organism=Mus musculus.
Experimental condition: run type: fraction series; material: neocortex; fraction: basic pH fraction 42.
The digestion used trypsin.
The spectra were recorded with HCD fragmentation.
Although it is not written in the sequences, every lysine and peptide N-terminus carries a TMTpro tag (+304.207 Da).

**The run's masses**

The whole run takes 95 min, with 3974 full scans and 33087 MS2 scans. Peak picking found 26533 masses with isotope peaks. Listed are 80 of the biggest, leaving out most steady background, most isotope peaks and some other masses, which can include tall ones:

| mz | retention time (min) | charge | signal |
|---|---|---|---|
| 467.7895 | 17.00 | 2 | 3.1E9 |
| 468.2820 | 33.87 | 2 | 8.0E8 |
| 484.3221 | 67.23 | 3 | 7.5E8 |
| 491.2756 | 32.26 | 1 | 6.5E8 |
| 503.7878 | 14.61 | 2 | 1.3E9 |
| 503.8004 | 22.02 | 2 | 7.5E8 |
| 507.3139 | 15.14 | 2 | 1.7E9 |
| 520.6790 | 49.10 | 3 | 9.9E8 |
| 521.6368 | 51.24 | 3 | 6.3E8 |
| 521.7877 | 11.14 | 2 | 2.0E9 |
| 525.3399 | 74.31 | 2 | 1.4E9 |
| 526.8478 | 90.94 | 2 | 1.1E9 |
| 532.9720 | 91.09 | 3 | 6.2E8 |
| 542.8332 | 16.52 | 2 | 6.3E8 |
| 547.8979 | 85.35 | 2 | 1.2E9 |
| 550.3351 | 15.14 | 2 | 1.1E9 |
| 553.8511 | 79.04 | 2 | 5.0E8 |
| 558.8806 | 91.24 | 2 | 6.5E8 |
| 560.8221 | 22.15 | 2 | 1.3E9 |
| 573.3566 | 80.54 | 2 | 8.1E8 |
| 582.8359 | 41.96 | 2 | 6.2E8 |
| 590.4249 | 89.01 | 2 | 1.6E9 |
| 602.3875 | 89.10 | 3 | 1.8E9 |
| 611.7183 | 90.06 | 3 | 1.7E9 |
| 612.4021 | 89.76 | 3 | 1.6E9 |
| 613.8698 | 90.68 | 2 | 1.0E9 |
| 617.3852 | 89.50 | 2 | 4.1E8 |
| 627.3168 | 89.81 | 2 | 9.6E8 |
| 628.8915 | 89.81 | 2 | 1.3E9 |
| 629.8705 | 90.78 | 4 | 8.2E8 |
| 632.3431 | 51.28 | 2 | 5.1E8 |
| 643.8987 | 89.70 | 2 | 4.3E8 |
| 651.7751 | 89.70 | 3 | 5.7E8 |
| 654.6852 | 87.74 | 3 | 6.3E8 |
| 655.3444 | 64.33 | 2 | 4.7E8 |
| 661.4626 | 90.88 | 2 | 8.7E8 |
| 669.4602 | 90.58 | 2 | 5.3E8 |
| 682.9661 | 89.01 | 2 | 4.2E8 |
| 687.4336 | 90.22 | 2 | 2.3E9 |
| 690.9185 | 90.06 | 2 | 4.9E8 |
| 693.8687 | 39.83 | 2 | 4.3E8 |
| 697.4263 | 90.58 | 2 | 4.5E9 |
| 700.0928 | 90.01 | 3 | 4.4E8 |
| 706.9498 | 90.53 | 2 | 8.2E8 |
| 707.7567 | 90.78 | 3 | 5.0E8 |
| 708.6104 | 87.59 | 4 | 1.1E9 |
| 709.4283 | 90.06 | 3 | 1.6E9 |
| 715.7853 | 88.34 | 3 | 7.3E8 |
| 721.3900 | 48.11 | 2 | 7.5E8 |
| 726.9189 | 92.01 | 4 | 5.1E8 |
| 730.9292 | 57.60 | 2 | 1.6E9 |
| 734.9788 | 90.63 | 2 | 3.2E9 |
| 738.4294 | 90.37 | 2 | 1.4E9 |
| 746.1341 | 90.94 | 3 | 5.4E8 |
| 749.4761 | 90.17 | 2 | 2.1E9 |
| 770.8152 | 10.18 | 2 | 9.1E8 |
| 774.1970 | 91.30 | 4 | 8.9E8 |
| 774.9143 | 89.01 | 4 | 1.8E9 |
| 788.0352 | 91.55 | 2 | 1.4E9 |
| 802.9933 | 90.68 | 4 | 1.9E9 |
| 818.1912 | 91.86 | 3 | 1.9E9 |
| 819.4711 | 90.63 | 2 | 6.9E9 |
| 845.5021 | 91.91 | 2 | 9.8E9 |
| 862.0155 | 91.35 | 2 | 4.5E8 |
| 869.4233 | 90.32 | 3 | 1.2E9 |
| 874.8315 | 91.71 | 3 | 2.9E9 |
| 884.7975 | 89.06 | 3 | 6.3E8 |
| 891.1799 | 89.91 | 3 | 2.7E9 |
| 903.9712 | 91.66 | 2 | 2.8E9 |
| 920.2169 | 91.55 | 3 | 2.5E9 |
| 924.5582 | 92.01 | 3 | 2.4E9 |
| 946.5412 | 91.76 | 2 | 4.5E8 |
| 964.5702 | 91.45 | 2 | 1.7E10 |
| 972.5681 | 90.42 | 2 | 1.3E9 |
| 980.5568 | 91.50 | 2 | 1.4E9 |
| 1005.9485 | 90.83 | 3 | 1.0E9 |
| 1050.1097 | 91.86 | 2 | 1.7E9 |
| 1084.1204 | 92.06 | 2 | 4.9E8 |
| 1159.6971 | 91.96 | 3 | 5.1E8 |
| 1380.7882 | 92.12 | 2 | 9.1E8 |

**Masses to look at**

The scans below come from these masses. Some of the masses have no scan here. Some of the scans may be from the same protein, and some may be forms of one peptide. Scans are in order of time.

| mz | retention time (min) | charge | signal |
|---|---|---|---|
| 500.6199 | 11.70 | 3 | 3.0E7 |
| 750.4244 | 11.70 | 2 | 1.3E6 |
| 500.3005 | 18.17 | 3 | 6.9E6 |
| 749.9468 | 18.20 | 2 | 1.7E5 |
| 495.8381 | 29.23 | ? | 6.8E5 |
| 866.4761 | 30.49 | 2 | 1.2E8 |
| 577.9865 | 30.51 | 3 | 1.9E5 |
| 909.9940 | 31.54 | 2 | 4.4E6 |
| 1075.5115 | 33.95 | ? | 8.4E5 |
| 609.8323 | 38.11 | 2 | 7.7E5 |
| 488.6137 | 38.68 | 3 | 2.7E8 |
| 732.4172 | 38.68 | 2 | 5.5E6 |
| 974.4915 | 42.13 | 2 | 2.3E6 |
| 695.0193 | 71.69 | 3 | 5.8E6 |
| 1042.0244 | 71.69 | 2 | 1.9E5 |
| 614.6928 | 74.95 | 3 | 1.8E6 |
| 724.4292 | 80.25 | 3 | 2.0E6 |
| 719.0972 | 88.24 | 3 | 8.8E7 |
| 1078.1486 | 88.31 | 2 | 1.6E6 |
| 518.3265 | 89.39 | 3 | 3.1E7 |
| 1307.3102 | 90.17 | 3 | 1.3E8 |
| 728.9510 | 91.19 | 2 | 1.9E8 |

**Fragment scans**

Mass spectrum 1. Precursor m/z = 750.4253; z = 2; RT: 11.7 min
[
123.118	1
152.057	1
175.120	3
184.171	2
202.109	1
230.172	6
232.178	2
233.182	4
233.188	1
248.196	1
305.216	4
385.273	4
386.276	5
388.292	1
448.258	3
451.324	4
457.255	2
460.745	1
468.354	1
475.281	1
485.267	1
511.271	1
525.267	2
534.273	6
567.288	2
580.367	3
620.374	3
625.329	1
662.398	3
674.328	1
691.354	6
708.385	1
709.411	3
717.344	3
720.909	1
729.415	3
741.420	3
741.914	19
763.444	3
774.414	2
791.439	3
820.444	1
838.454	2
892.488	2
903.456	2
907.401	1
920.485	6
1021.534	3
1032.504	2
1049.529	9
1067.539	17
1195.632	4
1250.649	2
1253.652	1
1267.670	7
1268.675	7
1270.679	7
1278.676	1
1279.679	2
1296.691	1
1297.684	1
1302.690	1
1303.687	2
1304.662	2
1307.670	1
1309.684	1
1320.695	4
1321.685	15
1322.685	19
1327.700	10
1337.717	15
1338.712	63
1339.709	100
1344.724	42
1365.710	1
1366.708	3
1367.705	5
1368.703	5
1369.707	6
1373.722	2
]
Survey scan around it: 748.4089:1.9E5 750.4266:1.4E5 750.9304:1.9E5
Interpretation: GSGREEEK, fairly high, 90%
Source protein: Neurofilament medium polypeptide (Nefm, P08553)
Fragment assignments: y1 = 451.324; y2 = 580.367; y3 = 709.411; y4 = 838.454; b4 = 662.398; b5 = 791.439; b6 = 920.485; b6^2 = 460.745; b7 = 1049.529; b7^2 = 525.267; y4-18 = 820.444; b5-17 = 774.414; b6-17 = 903.456; b7-17 = 1032.504; a5 = 763.444; a6 = 892.488; a7 = 1021.534; prec-18^2 = 741.420; prec-17^2 = 741.914; tag ion = 305.216

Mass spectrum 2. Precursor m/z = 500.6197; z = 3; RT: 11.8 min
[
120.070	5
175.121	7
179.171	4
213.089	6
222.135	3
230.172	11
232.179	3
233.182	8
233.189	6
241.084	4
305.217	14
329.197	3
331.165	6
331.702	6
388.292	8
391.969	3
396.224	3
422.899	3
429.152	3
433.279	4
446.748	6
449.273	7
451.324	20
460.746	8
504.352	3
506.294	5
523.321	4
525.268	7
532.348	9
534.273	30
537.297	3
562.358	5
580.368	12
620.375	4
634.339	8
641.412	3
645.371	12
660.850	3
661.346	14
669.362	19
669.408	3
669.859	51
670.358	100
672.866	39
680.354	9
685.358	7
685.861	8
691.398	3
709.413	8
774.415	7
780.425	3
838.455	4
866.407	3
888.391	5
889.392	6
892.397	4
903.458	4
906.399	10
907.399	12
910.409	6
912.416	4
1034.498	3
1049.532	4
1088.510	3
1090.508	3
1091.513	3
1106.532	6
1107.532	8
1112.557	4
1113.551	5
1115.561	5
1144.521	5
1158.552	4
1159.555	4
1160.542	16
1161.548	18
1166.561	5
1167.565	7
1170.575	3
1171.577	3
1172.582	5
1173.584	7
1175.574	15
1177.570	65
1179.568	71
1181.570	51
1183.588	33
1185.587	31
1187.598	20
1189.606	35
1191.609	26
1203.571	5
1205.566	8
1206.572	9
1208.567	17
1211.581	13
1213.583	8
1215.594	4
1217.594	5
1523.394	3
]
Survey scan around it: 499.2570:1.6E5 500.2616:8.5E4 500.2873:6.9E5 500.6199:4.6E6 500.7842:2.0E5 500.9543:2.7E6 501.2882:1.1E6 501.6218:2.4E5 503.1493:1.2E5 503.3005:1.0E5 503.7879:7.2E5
The same neutral mass as scan 1, in a different charge state and at about the same time. Recurring here: that scan's b6^2, b7, b7^2, y1, y2, y3 and y4.
Interpretation: GSGREEEK, fairly high, 90%
Source protein: Neurofilament medium polypeptide (Nefm, P08553)
Fragment assignments: y1 = 451.324; y2 = 580.368; y3 = 709.413; y4 = 838.455; b2 = 449.273; b3 = 506.294; b4^2 = 331.702; b5^2 = 396.224; b6^2 = 460.746; b7 = 1049.532; b7^2 = 525.268; y2-18 = 562.358; y3-18 = 691.398; b4-17 = 645.371; b5-17 = 774.415; b6-17 = 903.458; tag ion = 305.217

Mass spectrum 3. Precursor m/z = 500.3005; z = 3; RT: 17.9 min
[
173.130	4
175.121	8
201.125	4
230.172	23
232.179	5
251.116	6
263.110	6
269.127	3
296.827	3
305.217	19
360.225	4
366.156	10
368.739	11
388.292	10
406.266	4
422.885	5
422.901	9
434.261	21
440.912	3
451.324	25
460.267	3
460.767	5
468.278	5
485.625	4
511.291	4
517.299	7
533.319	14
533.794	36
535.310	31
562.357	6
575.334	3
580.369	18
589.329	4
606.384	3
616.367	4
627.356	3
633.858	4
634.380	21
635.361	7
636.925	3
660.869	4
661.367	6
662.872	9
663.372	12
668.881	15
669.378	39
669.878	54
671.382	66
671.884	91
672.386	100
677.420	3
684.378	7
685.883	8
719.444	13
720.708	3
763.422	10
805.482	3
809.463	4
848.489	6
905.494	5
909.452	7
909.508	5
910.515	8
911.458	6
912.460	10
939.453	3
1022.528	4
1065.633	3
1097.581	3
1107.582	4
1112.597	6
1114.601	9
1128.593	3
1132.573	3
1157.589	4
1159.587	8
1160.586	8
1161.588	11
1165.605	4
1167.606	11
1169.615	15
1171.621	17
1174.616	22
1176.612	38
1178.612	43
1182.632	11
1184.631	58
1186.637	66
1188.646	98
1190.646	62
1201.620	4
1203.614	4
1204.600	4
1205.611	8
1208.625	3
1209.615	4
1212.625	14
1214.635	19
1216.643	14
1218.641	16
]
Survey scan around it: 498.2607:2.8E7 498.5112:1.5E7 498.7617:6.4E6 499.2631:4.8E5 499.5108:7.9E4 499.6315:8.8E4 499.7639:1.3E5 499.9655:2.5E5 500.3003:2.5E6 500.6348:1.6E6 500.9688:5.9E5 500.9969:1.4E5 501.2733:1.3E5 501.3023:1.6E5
Interpretation: ETVEREK, fairly high, 90%
Source protein: Ezrin (Ezr, P26040)
Fragment assignments: y1 = 451.324; y2 = 580.369; y3^2 = 368.739; y6 = 1065.633; y6^2 = 533.319; b1 = 434.261; b2 = 535.310; b3 = 634.380; b4 = 763.422; b5^2 = 460.267; y2-18 = 562.357; y3-17 = 719.444; y3-17^2 = 360.225; y4-17 = 848.489; b2-18 = 517.299; b3-18 = 616.367; a1 = 406.266; a3 = 606.384; tag ion = 305.217

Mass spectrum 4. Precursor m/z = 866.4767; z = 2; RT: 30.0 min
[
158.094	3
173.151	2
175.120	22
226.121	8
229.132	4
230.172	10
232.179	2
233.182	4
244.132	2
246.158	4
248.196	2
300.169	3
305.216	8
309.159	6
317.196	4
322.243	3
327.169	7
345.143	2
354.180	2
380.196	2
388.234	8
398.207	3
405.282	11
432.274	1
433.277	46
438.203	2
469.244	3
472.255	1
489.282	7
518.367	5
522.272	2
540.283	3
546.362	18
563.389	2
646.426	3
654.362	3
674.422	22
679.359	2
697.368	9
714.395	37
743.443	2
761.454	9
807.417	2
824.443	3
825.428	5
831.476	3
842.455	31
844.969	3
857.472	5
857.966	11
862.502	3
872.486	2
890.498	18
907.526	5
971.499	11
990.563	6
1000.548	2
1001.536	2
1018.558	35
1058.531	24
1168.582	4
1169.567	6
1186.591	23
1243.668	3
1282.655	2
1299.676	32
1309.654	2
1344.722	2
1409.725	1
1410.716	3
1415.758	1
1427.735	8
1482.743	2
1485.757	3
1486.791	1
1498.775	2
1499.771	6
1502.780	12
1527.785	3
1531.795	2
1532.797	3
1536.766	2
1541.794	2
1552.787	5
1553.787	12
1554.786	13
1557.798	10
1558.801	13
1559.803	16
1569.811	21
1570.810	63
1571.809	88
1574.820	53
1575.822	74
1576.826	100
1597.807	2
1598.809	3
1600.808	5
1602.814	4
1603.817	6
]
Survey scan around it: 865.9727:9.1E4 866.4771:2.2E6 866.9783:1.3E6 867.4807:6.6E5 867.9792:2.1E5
Interpretation: QLQSEQPQTAAAR, high, 99%
Source protein: V-type proton ATPase subunit H (Atp6v1h, Q8BVE3)
Fragment assignments: y1 = 175.120; y2 = 246.158; y3 = 317.196; y4 = 388.234; y5 = 489.282; y7 = 714.395; y8 = 842.455; y9 = 971.499; y10 = 1058.531; y11 = 1186.591; y12 = 1299.676; b1 = 433.277; b2 = 546.362; b3 = 674.422; b4 = 761.454; b5 = 890.498; b6 = 1018.558; b8 = 1243.668; b9 = 1344.722; b10 = 1415.758; b11 = 1486.791; y1-17 = 158.094; y2-17 = 229.132; y3-17 = 300.169; y5-17 = 472.255; y7-17 = 697.368; y8-18 = 824.443; y8-17 = 825.428; y11-18 = 1168.582; y11-17 = 1169.567; y12-17 = 1282.655; b4-18 = 743.443; b5-18 = 872.486; b6-18 = 1000.548; b6-17 = 1001.536; a1 = 405.282; a2 = 518.367; a3 = 646.426; a5 = 862.502; a6 = 990.563; prec-18^2 = 857.472; prec-17^2 = 857.966; int. QP = 226.121; int. TAA = 244.132; int. PQT-18 = 309.159; int. PQT = 327.169; int. QSE = 345.143; int. QPQ = 354.180; int. PQTA = 398.207; int. PQTAA = 469.244; int. PQTAAA = 540.283; tag ion = 305.216

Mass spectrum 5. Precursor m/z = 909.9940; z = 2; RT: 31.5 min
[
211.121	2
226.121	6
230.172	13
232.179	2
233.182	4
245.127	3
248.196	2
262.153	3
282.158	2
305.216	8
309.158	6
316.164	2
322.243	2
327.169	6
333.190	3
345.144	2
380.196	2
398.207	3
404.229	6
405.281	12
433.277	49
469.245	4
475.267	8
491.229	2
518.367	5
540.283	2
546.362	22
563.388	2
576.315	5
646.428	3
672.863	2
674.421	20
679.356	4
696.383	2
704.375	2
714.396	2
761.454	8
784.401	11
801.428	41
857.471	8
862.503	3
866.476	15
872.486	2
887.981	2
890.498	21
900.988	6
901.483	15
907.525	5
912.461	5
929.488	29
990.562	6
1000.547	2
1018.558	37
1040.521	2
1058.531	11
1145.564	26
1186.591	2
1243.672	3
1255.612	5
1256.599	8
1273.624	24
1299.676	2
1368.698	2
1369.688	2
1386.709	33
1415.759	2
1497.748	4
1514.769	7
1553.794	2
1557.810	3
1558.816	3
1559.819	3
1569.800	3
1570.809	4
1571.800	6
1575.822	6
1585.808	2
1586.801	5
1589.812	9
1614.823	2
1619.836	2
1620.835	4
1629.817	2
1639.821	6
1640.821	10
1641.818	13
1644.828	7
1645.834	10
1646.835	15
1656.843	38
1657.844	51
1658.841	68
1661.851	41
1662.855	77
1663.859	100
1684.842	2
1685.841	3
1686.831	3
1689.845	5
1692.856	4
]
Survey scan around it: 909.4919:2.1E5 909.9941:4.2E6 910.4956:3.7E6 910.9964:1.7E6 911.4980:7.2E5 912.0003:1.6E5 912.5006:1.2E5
Compared with scan 4, the neutral mass is about 87.03 Da heavier. Shared peaks include that scan's b1, b2, b3, b4, b5, b6, b8 and b10. Moved by the same mass: scan 4's y1 to 262.153 (y2 here), y2 to 333.190 (y3 here), y3 to 404.229 (y4 here), y4 to 475.267 (y5 here), y5 to 576.315 (y6 here).
Interpretation: QLQSEQPQTAAARS, high, 99%
Source protein: V-type proton ATPase subunit H (Atp6v1h, Q8BVE3)
Fragment assignments: y2 = 262.153; y3 = 333.190; y4 = 404.229; y5 = 475.267; y6 = 576.315; y7 = 704.375; y8 = 801.428; y9 = 929.488; y10 = 1058.531; y11 = 1145.564; y12 = 1273.624; y13 = 1386.709; b1 = 433.277; b2 = 546.362; b3 = 674.421; b4 = 761.454; b5 = 890.498; b6 = 1018.558; b8 = 1243.672; b10 = 1415.759; b13^2 = 857.471; y2-17 = 245.127; y3-17 = 316.164; y8-17 = 784.401; y9-17 = 912.461; y10-18 = 1040.521; y12-18 = 1255.612; y12-17 = 1256.599; y13-18 = 1368.698; y13-17 = 1369.688; b5-18 = 872.486; b6-18 = 1000.547; a1 = 405.281; a2 = 518.367; a3 = 646.428; a5 = 862.503; a6 = 990.562; prec-18^2 = 900.988; prec-17^2 = 901.483; int. QP = 226.121; int. PQT-18 = 309.158; int. PQT = 327.169; int. QSE = 345.144; int. PQTA = 398.207; int. PQTAA = 469.245; int. PQTAAA = 540.283; tag ion = 305.216

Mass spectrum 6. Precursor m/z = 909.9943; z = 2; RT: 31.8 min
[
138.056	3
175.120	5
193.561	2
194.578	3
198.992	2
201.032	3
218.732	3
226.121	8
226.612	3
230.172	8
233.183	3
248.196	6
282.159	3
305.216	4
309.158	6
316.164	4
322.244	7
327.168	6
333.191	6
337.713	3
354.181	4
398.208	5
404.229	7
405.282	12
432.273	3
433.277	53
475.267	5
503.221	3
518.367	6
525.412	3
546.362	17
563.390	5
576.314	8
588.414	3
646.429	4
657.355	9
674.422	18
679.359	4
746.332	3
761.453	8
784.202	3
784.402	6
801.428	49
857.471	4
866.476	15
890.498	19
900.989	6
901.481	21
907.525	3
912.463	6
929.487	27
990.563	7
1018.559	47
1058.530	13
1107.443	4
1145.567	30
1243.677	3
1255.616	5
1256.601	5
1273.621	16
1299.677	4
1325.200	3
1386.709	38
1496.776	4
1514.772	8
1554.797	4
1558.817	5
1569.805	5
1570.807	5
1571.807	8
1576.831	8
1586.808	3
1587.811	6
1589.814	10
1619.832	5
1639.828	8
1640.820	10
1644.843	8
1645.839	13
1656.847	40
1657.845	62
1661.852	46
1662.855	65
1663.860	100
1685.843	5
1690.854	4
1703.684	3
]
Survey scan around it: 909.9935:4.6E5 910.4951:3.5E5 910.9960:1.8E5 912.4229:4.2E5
The same precursor as scan 5 and at about the same time. Shared peaks include that scan's y5, y6, y8, y9, y10, y11, y12 and y13.
Interpretation: QLQSEQPQTAAARS, high, 99%
Source protein: V-type proton ATPase subunit H (Atp6v1h, Q8BVE3)
Fragment assignments: y3 = 333.191; y4 = 404.229; y5 = 475.267; y6 = 576.314; y8 = 801.428; y9 = 929.487; y10 = 1058.530; y11 = 1145.567; y12 = 1273.621; y13 = 1386.709; b1 = 433.277; b2 = 546.362; b3 = 674.422; b4 = 761.453; b5 = 890.498; b6 = 1018.559; b8 = 1243.677; b13^2 = 857.471; y3-17 = 316.164; y8-17 = 784.402; y9-17 = 912.463; y12-18 = 1255.616; y12-17 = 1256.601; a1 = 405.282; a2 = 518.367; a3 = 646.429; a6 = 990.563; prec-18^2 = 900.989; prec-17^2 = 901.481; int. QP = 226.121; int. PQT-18 = 309.158; int. PQT = 327.168; int. QPQ = 354.181; int. PQTA = 398.208; tag ion = 305.216

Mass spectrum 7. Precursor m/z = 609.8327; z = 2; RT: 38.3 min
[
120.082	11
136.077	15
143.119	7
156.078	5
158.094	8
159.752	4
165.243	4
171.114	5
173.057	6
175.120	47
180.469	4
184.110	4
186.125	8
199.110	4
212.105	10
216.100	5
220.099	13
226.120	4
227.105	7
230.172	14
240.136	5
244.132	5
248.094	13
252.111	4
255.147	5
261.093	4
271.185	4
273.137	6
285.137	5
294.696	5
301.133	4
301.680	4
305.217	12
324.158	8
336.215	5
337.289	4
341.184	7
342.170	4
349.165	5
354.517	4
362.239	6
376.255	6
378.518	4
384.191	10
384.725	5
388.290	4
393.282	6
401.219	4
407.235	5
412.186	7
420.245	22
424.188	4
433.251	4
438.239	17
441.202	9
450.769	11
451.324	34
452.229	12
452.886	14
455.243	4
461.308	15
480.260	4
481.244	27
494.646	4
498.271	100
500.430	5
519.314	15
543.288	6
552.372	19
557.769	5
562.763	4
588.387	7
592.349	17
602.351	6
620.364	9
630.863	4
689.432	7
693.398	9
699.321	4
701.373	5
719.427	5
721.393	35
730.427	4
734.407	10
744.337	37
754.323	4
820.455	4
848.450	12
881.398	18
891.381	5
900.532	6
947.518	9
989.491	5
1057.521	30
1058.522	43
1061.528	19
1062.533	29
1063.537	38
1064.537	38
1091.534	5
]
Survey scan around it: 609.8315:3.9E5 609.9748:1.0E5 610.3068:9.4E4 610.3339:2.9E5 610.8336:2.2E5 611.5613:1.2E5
Interpretation: GVMEPPER, high, 98%
Source protein: Capping protein inhibiting regulator of actin like (Cracdl, E9Q3M9)
Fragment assignments: y1 = 175.120; y3 = 401.219; y4 = 498.271; b1 = 362.239; b2 = 461.308; b3 = 592.349; b4 = 721.393; y1-17 = 158.094; y3-17 = 384.191; y4-18 = 480.260; y4-17 = 481.244; a4 = 693.398; int. EPP = 324.158; tag ion = 305.217
Likely interfering peptide: DVTNNVHYENYR (3+, m/z 609.97): y3 = 452.229; b2 = 519.314; b3 = 620.364; b4 = 734.407; y5 = 744.337; b5 = 848.450; y6 = 881.398; b6 = 947.518

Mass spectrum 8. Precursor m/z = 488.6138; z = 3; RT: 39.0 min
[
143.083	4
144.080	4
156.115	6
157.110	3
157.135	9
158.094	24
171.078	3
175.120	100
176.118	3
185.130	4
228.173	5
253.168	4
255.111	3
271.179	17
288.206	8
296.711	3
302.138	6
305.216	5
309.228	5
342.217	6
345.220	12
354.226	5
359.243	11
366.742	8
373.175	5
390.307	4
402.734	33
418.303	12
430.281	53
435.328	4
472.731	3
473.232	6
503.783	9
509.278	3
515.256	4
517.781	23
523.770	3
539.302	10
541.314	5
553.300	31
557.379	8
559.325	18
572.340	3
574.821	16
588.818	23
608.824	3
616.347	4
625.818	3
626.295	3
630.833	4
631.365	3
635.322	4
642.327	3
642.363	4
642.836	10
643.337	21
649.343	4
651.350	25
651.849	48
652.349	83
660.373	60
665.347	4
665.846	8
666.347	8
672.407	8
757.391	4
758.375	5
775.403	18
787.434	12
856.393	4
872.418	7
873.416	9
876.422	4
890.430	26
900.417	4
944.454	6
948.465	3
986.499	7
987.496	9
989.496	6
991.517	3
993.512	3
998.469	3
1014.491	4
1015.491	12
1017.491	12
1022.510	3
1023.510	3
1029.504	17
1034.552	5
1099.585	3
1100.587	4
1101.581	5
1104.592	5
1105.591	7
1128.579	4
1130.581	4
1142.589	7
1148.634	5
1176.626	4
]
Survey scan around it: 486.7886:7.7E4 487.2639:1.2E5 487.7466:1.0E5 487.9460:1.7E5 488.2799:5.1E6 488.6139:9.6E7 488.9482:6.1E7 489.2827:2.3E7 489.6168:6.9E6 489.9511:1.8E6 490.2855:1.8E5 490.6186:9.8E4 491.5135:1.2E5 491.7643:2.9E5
Interpretation: LRDDTEAAIR, high, 99%
Source protein: Neurofilament medium polypeptide (Nefm, P08553)
Fragment assignments: y1 = 175.120; y2 = 288.206; y3 = 359.243; y4 = 430.281; y5 = 559.325; y6 = 660.373; y7 = 775.403; y8 = 890.430; y9^2 = 523.770; b1 = 418.303; b3^2 = 345.220; b4^2 = 402.734; b6 = 1034.552; b6^2 = 517.781; b7 = 1105.591; b7^2 = 553.300; b8 = 1176.626; b8^2 = 588.818; y1-18 = 157.110; y1-17 = 158.094; y2-17 = 271.179; y3-17 = 342.217; y5-18 = 541.314; y6-18 = 642.363; y7-18 = 757.391; y7-17 = 758.375; y8-18 = 872.418; y9-17 = 1029.504; y9-17^2 = 515.256; b2-17 = 557.379; b3-17 = 672.407; b4-17 = 787.434; a1 = 390.307; a8 = 1148.634; int. AA = 143.083; int. AI-28 = 157.135; int. AI = 185.130; int. TEA = 302.138; int. TEAA = 373.175; tag ion = 305.216

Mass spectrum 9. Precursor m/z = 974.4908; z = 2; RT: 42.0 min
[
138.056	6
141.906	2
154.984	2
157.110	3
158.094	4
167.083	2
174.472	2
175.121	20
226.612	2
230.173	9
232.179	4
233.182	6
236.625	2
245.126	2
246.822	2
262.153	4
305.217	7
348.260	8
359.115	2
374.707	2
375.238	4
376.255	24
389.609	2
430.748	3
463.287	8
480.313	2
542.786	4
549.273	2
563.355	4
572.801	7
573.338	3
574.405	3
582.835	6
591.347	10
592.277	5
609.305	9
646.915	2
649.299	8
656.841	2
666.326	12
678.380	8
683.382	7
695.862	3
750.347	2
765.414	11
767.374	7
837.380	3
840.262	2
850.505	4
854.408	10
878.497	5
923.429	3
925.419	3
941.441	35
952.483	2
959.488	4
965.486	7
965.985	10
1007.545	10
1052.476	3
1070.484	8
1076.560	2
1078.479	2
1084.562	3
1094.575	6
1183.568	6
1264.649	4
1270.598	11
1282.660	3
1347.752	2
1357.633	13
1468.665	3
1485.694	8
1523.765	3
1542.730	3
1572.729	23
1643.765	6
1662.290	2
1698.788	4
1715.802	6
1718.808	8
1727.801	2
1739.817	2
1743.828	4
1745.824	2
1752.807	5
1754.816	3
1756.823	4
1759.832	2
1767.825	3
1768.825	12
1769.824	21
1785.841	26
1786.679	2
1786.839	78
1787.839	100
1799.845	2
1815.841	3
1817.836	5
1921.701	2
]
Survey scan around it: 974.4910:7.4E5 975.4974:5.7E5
Interpretation: ASQSSLESSTGPSYSR, high, 99%
Source protein: Regulating synaptic membrane exocytosis protein 2 (Rims2, Q9EQZ7)
Fragment assignments: y1 = 175.121; y2 = 262.153; y5 = 609.305; y6 = 666.326; y7 = 767.374; y8 = 854.408; y9 = 941.441; y10 = 1070.484; y11 = 1183.568; y12 = 1270.598; y13 = 1357.633; y14 = 1485.694; y15 = 1572.729; b1 = 376.255; b2 = 463.287; b3 = 591.347; b4 = 678.380; b5 = 765.414; b6 = 878.497; b7 = 1007.545; b8 = 1094.575; b10 = 1282.660; b13 = 1523.765; y1-18 = 157.110; y1-17 = 158.094; y2-17 = 245.126; y6-17 = 649.299; y7-17 = 750.347; y8-17 = 837.380; y9-18 = 923.429; y10-18 = 1052.476; y14-17 = 1468.665; b3-18 = 573.338; b8-18 = 1076.560; b10-18 = 1264.649; b15-17 = 1756.823; a1 = 348.260; a3 = 563.355; a6 = 850.505; prec-18^2 = 965.486; prec-17^2 = 965.985; tag ion = 305.217

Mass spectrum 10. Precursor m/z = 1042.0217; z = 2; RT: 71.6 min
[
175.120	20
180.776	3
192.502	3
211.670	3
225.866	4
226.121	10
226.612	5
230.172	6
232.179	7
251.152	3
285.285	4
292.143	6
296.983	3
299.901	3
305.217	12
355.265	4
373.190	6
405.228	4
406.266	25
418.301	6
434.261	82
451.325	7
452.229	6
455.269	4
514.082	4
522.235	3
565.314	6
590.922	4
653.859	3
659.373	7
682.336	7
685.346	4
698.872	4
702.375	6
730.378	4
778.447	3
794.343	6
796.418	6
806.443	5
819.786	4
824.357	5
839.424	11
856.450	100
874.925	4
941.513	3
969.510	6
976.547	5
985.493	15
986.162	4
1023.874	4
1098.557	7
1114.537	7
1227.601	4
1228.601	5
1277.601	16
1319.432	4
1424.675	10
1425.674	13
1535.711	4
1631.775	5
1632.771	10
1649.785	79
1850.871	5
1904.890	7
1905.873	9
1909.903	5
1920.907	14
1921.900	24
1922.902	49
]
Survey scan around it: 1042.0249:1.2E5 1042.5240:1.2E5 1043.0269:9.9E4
Interpretation: EPQFYEEPGHLNYR, high, 99%
Source protein: Regulating synaptic membrane exocytosis protein 2 (Rims2, Q9EQZ7)
Fragment assignments: y1 = 175.120; y3 = 452.229; y4 = 565.314; y5 = 702.375; y7 = 856.450; y8 = 985.493; y9 = 1114.537; y10 = 1277.601; y11 = 1424.675; y13 = 1649.785; b1 = 434.261; b3 = 659.373; b4 = 806.443; b5 = 969.510; b6 = 1098.557; b7 = 1227.601; y5-17 = 685.346; y7-17 = 839.424; y12-17 = 1535.711; y13-18 = 1631.775; y13-17 = 1632.771; a1 = 406.266; a4 = 778.447; a5 = 941.513; int. PQ = 226.121; int. HL = 251.152; int. PGH = 292.143; int. PQF = 373.190; int. PGHL = 405.228; int. PGHLNY = 682.336; int. PQFYEE = 794.343; tag ion = 305.217; b7 M+1 = 1228.601; y11 M+1 = 1425.674

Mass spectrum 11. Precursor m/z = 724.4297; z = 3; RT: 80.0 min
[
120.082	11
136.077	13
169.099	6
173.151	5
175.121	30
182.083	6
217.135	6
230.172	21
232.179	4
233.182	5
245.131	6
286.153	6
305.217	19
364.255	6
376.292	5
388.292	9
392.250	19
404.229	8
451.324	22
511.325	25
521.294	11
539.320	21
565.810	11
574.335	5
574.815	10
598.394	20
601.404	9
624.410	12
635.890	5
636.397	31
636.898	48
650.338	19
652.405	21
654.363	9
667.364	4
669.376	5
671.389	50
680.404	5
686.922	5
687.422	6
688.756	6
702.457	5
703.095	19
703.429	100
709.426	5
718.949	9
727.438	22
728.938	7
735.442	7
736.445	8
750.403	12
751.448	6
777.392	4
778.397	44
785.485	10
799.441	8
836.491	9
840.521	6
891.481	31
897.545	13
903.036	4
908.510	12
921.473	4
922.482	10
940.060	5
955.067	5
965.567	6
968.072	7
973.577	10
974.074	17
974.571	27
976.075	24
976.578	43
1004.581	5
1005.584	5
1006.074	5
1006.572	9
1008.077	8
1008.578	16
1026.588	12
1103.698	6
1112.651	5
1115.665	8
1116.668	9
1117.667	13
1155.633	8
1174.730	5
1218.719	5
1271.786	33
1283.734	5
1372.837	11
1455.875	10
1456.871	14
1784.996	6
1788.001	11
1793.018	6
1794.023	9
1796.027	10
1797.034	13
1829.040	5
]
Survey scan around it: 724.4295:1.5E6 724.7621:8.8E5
Interpretation: SFLM(ox)TPAKPAVTQR, high, 99%
Source protein: Capping protein inhibiting regulator of actin like (Cracdl, E9Q3M9)
Fragment assignments: y1 = 175.121; y3 = 404.229; y5 = 574.335; y6 = 671.389; y7 = 1103.698; y8 = 1174.730; y9 = 1271.786; y9^2 = 636.397; y10 = 1372.837; y10^2 = 686.922; b1 = 392.250; b2 = 539.320; b3 = 652.405; b4 = 799.441; y2-17 = 286.153; y6-17 = 654.363; y11-64 = 1455.875; b4-64 = 735.442; b5-64 = 836.491; b7-64 = 1004.581; a1 = 364.255; a2 = 511.325; a3 = 624.410; prec-64^3 = 703.095; int. PAK = 601.404; int. TPAK = 702.457; immonium F = 120.082; tag ion = 305.217; y9^2 M+1 = 636.898; y10^2 M+1 = 687.422; b7-64 M+1 = 1005.584; y11-64 M+1 = 1456.871

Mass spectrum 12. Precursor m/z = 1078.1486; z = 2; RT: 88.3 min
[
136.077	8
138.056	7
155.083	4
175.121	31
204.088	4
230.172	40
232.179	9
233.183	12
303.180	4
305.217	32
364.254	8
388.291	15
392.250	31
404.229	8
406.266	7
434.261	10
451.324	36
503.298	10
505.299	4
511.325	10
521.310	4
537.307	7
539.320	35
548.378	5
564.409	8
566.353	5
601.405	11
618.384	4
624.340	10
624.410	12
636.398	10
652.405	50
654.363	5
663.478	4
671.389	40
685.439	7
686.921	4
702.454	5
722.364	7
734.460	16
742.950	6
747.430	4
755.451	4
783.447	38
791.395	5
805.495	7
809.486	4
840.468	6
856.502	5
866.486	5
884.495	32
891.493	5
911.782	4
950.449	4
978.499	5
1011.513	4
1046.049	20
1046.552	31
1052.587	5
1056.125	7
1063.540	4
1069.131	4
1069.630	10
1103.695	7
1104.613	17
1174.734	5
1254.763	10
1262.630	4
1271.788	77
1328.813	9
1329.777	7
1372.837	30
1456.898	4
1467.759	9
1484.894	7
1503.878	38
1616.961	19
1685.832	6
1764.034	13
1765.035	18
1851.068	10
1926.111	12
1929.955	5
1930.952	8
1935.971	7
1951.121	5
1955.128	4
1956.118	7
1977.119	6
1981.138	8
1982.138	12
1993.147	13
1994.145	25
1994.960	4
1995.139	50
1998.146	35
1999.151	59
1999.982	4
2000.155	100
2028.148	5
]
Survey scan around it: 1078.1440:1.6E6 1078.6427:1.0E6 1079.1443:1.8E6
Relative to scan 11, this peptide measures about 15.98 Da lighter. Recurring here: scan 11's y3, y6, y7, y8, y9, y9^2, y10 and y10^2. Shifted by that mass: that scan's b4 to 783.447.
Interpretation: SFLMTPAKPAVTQR, fairly high, 90%
Source protein: Capping protein inhibiting regulator of actin like (Cracdl, E9Q3M9)
Fragment assignments: y1 = 175.121; y2 = 303.180; y3 = 404.229; y4 = 503.298; y6 = 671.389; y7 = 1103.695; y8 = 1174.734; y9 = 1271.788; y9^2 = 636.398; y10 = 1372.837; y10^2 = 686.921; y11 = 1503.878; y12 = 1616.961; y13 = 1764.034; b1 = 392.250; b2 = 539.320; b3 = 652.405; b4 = 783.447; b5 = 884.495; b7 = 1052.587; b8 = 1484.894; b8^2 = 742.950; y6-17 = 654.363; y9-17 = 1254.763; b2-18 = 521.310; b5-18 = 866.486; a1 = 364.254; a2 = 511.325; a3 = 624.410; a4 = 755.451; a5 = 856.502; a8 = 1456.898; prec-18^2 = 1069.131; prec-17^2 = 1069.630; int. PAK = 601.405; int. TPAK = 702.454; tag ion = 305.217; y13 M+1 = 1765.035

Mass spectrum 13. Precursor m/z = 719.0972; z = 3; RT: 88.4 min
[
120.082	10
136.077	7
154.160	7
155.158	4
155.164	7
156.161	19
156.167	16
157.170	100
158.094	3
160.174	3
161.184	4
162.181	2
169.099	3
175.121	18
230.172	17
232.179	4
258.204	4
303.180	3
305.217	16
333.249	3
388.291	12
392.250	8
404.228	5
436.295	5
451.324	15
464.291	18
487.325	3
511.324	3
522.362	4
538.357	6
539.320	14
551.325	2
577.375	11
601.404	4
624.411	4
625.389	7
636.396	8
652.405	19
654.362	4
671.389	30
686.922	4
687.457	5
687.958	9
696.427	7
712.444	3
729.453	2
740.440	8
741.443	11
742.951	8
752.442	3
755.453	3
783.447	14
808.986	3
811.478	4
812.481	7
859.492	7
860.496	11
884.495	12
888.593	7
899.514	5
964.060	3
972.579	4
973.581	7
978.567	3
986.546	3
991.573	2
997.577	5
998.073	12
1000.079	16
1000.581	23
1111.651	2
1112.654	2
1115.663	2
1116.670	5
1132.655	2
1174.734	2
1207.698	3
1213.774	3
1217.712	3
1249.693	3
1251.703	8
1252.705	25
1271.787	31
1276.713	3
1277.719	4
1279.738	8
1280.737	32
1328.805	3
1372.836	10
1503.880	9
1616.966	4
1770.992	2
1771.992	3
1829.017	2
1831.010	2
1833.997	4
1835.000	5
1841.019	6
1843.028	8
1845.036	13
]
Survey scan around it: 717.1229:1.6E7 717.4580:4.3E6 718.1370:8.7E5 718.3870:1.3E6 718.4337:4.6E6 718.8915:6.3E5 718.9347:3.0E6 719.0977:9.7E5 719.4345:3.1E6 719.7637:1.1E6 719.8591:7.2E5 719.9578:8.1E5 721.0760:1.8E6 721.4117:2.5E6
The same neutral mass as scan 12, in a different charge state and at about the same time. Shared peaks include scan 12's y6, y8, y9, y9^2, y10, y10^2, y11 and y12.
Interpretation: SFLMTPAKPAVTQR, high, 99%
Source protein: Capping protein inhibiting regulator of actin like (Cracdl, E9Q3M9)
Fragment assignments: y1 = 175.121; y2 = 303.180; y3 = 404.228; y6 = 671.389; y8 = 1174.734; y9 = 1271.787; y9^2 = 636.396; y10 = 1372.836; y10^2 = 686.922; y11 = 1503.880; y11^2 = 752.442; y12 = 1616.966; y12^2 = 808.986; b1 = 392.250; b2 = 539.320; b3 = 652.405; b4 = 783.447; b5 = 884.495; b8^2 = 742.951; y1-17 = 158.094; y6-17 = 654.362; a2 = 511.324; a3 = 624.411; a4 = 755.453; int. PAK = 601.404; immonium F = 120.082; tag ion = 305.217

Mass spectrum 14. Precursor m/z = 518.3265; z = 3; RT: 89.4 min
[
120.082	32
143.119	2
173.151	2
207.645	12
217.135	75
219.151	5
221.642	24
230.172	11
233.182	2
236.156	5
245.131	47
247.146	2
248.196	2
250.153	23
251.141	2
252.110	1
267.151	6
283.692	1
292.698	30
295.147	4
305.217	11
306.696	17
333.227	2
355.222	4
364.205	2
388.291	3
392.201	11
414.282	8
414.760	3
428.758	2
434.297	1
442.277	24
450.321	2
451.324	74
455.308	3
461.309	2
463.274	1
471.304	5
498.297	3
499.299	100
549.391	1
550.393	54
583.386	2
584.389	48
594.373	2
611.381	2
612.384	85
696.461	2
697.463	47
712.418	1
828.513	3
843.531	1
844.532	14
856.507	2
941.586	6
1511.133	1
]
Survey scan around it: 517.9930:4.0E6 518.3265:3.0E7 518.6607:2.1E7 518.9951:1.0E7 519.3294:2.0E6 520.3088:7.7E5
Interpretation: HGIPFFVK, high, 99%
Source protein: Murinoglobulin-1 (Mug1, P28665) (or a close relative)
Fragment assignments: y1 = 451.324; y2 = 550.393; y3 = 697.463; y4 = 844.532; y5 = 941.586; b1 = 442.277; b1^2 = 221.642; b2 = 499.299; b2^2 = 250.153; b3 = 612.384; b3^2 = 306.696; b4^2 = 355.222; b5 = 856.507; b5^2 = 428.758; y1-17 = 434.297; b3-18 = 594.373; a1 = 414.282; a2 = 471.304; a3 = 584.389; a5 = 828.513; int. PF-28 = 217.135; int. FV-28 = 219.151; int. PF = 245.131; int. FV = 247.146; int. FF-28 = 267.151; int. FF = 295.147; int. PFF = 392.201; immonium F = 120.082; tag ion = 305.217

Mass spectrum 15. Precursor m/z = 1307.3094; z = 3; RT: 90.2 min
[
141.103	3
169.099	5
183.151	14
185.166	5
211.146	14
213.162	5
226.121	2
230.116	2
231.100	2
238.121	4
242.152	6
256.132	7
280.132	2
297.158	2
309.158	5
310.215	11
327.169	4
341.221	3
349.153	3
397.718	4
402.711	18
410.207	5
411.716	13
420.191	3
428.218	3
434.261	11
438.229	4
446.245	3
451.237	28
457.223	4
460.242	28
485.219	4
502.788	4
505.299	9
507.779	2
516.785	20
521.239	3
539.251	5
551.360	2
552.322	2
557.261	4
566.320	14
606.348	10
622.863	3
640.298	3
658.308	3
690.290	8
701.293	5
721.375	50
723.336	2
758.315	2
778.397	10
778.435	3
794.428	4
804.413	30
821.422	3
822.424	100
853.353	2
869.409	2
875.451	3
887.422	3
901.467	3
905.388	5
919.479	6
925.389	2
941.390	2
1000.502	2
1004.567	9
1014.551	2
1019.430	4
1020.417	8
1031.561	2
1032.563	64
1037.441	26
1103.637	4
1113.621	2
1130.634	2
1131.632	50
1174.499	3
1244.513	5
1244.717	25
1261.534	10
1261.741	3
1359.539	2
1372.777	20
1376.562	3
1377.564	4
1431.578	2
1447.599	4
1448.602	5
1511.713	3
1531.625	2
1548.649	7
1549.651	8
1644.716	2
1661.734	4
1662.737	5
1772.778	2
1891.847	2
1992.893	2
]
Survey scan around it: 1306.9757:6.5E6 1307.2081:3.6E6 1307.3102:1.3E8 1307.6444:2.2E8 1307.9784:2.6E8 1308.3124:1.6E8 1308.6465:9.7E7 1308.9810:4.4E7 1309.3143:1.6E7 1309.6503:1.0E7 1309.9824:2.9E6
Interpretation: EATDTPIVIQPASATETTQLTADSHPSYHTDGFN, high, 99%
Source protein: DnaJ homolog subfamily C member 5 (Dnajc5, P60904)
Fragment assignments: y2 = 280.132; y6 = 690.290; y7 = 853.353; y9 = 1037.441; y10 = 1174.499; y11 = 1261.534; y12 = 1376.562; y13 = 1447.599; y14 = 1548.649; y15 = 1661.734; b1 = 434.261; b2 = 505.299; b3 = 606.348; b4 = 721.375; b5 = 822.424; b6 = 919.479; b7 = 1032.563; b8 = 1131.632; b9 = 1244.717; b10 = 1372.777; y9-18 = 1019.430; y9-17 = 1020.417; y11-17 = 1244.513; y12-17 = 1359.539; y14-17 = 1531.625; y15-17 = 1644.716; y16-17 = 1772.778; b5-18 = 804.413; b6-18 = 901.467; b7-18 = 1014.551; b8-18 = 1113.621; a5 = 794.428; a7 = 1004.567; a8 = 1103.637; int. PA-28 = 141.103; int. PA = 169.099; int. PI-28 = 183.151; int. IV-28 = 185.166; int. PI = 211.146; int. IV = 213.162; int. QP = 226.121; int. TQ = 230.116; int. TE = 231.100; int. PAS-18 = 238.121; int. IQ = 242.152; int. PAS = 256.132; int. QPA = 297.158; int. PIV = 310.215; int. PASA = 327.169; int. VIQ = 341.221; int. PASAT = 428.218; int. HPSY = 485.219; int. PIVIQ = 551.360; int. PASATE = 557.261; int. PSYHTD = 701.293; y12 M+1 = 1377.564; y13 M+1 = 1448.602; y14 M+1 = 1549.651; y15 M+1 = 1662.737

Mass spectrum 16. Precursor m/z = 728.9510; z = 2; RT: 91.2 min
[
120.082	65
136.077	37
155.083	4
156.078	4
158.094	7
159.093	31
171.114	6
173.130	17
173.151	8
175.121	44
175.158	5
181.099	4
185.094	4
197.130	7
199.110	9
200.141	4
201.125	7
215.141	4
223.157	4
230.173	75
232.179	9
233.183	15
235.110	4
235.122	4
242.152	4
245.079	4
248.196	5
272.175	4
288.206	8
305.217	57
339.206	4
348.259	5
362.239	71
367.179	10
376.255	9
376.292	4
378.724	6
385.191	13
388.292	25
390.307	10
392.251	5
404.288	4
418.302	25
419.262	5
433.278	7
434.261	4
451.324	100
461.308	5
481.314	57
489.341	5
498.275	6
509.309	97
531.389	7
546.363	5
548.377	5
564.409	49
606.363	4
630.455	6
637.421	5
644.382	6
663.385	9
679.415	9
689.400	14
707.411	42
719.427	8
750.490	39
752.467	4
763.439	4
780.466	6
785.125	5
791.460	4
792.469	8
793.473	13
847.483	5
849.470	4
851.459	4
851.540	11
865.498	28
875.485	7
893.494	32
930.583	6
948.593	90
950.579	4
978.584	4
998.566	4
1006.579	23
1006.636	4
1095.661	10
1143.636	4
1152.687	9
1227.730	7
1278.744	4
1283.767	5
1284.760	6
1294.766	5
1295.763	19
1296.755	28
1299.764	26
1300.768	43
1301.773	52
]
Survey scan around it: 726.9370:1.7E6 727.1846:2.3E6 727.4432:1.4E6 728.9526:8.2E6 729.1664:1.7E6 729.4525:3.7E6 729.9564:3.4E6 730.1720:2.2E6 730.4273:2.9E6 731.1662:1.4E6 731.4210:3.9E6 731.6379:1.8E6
Interpretation: GFPTWLK, high, 99%
Source protein: Ezrin (Ezr, P26040)
Fragment assignments: y1 = 451.324; y2 = 564.409; y3 = 750.490; y4 = 851.540; y5 = 948.593; y6 = 1095.661; b1 = 362.239; b2 = 509.309; b3 = 606.363; b4 = 707.411; b5 = 893.494; b6 = 1006.579; y5-18 = 930.583; b4-18 = 689.400; b5-18 = 875.485; a2 = 481.314; a4 = 679.415; a5 = 865.498; a6 = 978.584; int. PT-28 = 171.114; int. PT-18 = 181.099; int. PT = 199.110; int. PTW-18 = 367.179; int. PTW = 385.191; int. PTWL = 498.275; immonium F = 120.082; immonium W = 159.093; tag ion = 305.217

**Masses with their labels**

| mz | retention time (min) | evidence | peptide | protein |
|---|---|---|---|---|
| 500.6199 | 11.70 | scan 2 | GSGREEEK | Nefm |
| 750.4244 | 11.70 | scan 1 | GSGREEEK | Nefm |
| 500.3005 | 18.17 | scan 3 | ETVEREK | Ezr |
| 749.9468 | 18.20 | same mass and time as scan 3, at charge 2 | ETVEREK | Ezr |
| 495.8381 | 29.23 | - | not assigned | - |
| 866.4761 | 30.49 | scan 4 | QLQSEQPQTAAAR | Atp6v1h |
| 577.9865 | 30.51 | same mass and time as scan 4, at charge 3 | QLQSEQPQTAAAR | Atp6v1h |
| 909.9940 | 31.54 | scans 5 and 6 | QLQSEQPQTAAARS | Atp6v1h |
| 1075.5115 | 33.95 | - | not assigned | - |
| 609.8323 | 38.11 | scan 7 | GVMEPPER | Cracdl |
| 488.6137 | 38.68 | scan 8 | LRDDTEAAIR | Nefm |
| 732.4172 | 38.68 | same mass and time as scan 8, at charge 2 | LRDDTEAAIR | Nefm |
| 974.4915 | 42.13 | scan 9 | ASQSSLESSTGPSYSR | Rims2 |
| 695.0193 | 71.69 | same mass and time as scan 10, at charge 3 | EPQFYEEPGHLNYR | Rims2 |
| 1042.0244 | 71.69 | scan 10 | EPQFYEEPGHLNYR | Rims2 |
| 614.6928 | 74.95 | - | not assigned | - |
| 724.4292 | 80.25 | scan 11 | SFLM(ox)TPAKPAVTQR | Cracdl |
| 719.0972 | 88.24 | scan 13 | SFLMTPAKPAVTQR | Cracdl |
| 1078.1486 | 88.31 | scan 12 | SFLMTPAKPAVTQR | Cracdl |
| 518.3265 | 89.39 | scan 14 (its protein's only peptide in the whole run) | HGIPFFVK | Mug1 (or a close relative) (rests on one peptide) |
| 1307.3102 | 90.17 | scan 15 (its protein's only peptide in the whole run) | EATDTPIVIQPASATETTQLTADSHPSYHTDGFN | Dnajc5 (rests on one peptide) |
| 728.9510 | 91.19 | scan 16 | GFPTWLK | Ezr |

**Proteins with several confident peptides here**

- Scans 1, 2 and 8: 2 peptides of Neurofilament medium polypeptide (Nefm, P08553). These scans cover residues 193-202 and 752-759 of its 848 residues.
- Scans 3 and 16: 2 peptides of Ezrin (Ezr, P26040). These scans cover residues 54-60 and 331-337 of its 586 residues.
- Scans 4, 5 and 6: 2 peptides of V-type proton ATPase subunit H (Atp6v1h, Q8BVE3). These scans cover residues 470-483 of its 483 residues.
- Scans 7, 11, 12 and 13: 2 peptides of Capping protein inhibiting regulator of actin like (Cracdl, E9Q3M9). These scans cover residues 455-462 and 1094-1107 of its 1175 residues.
- Scans 9 and 10: 2 peptides of Regulating synaptic membrane exocytosis protein 2 (Rims2, Q9EQZ7). These scans cover residues 321-334 and 1514-1529 of its 1530 residues.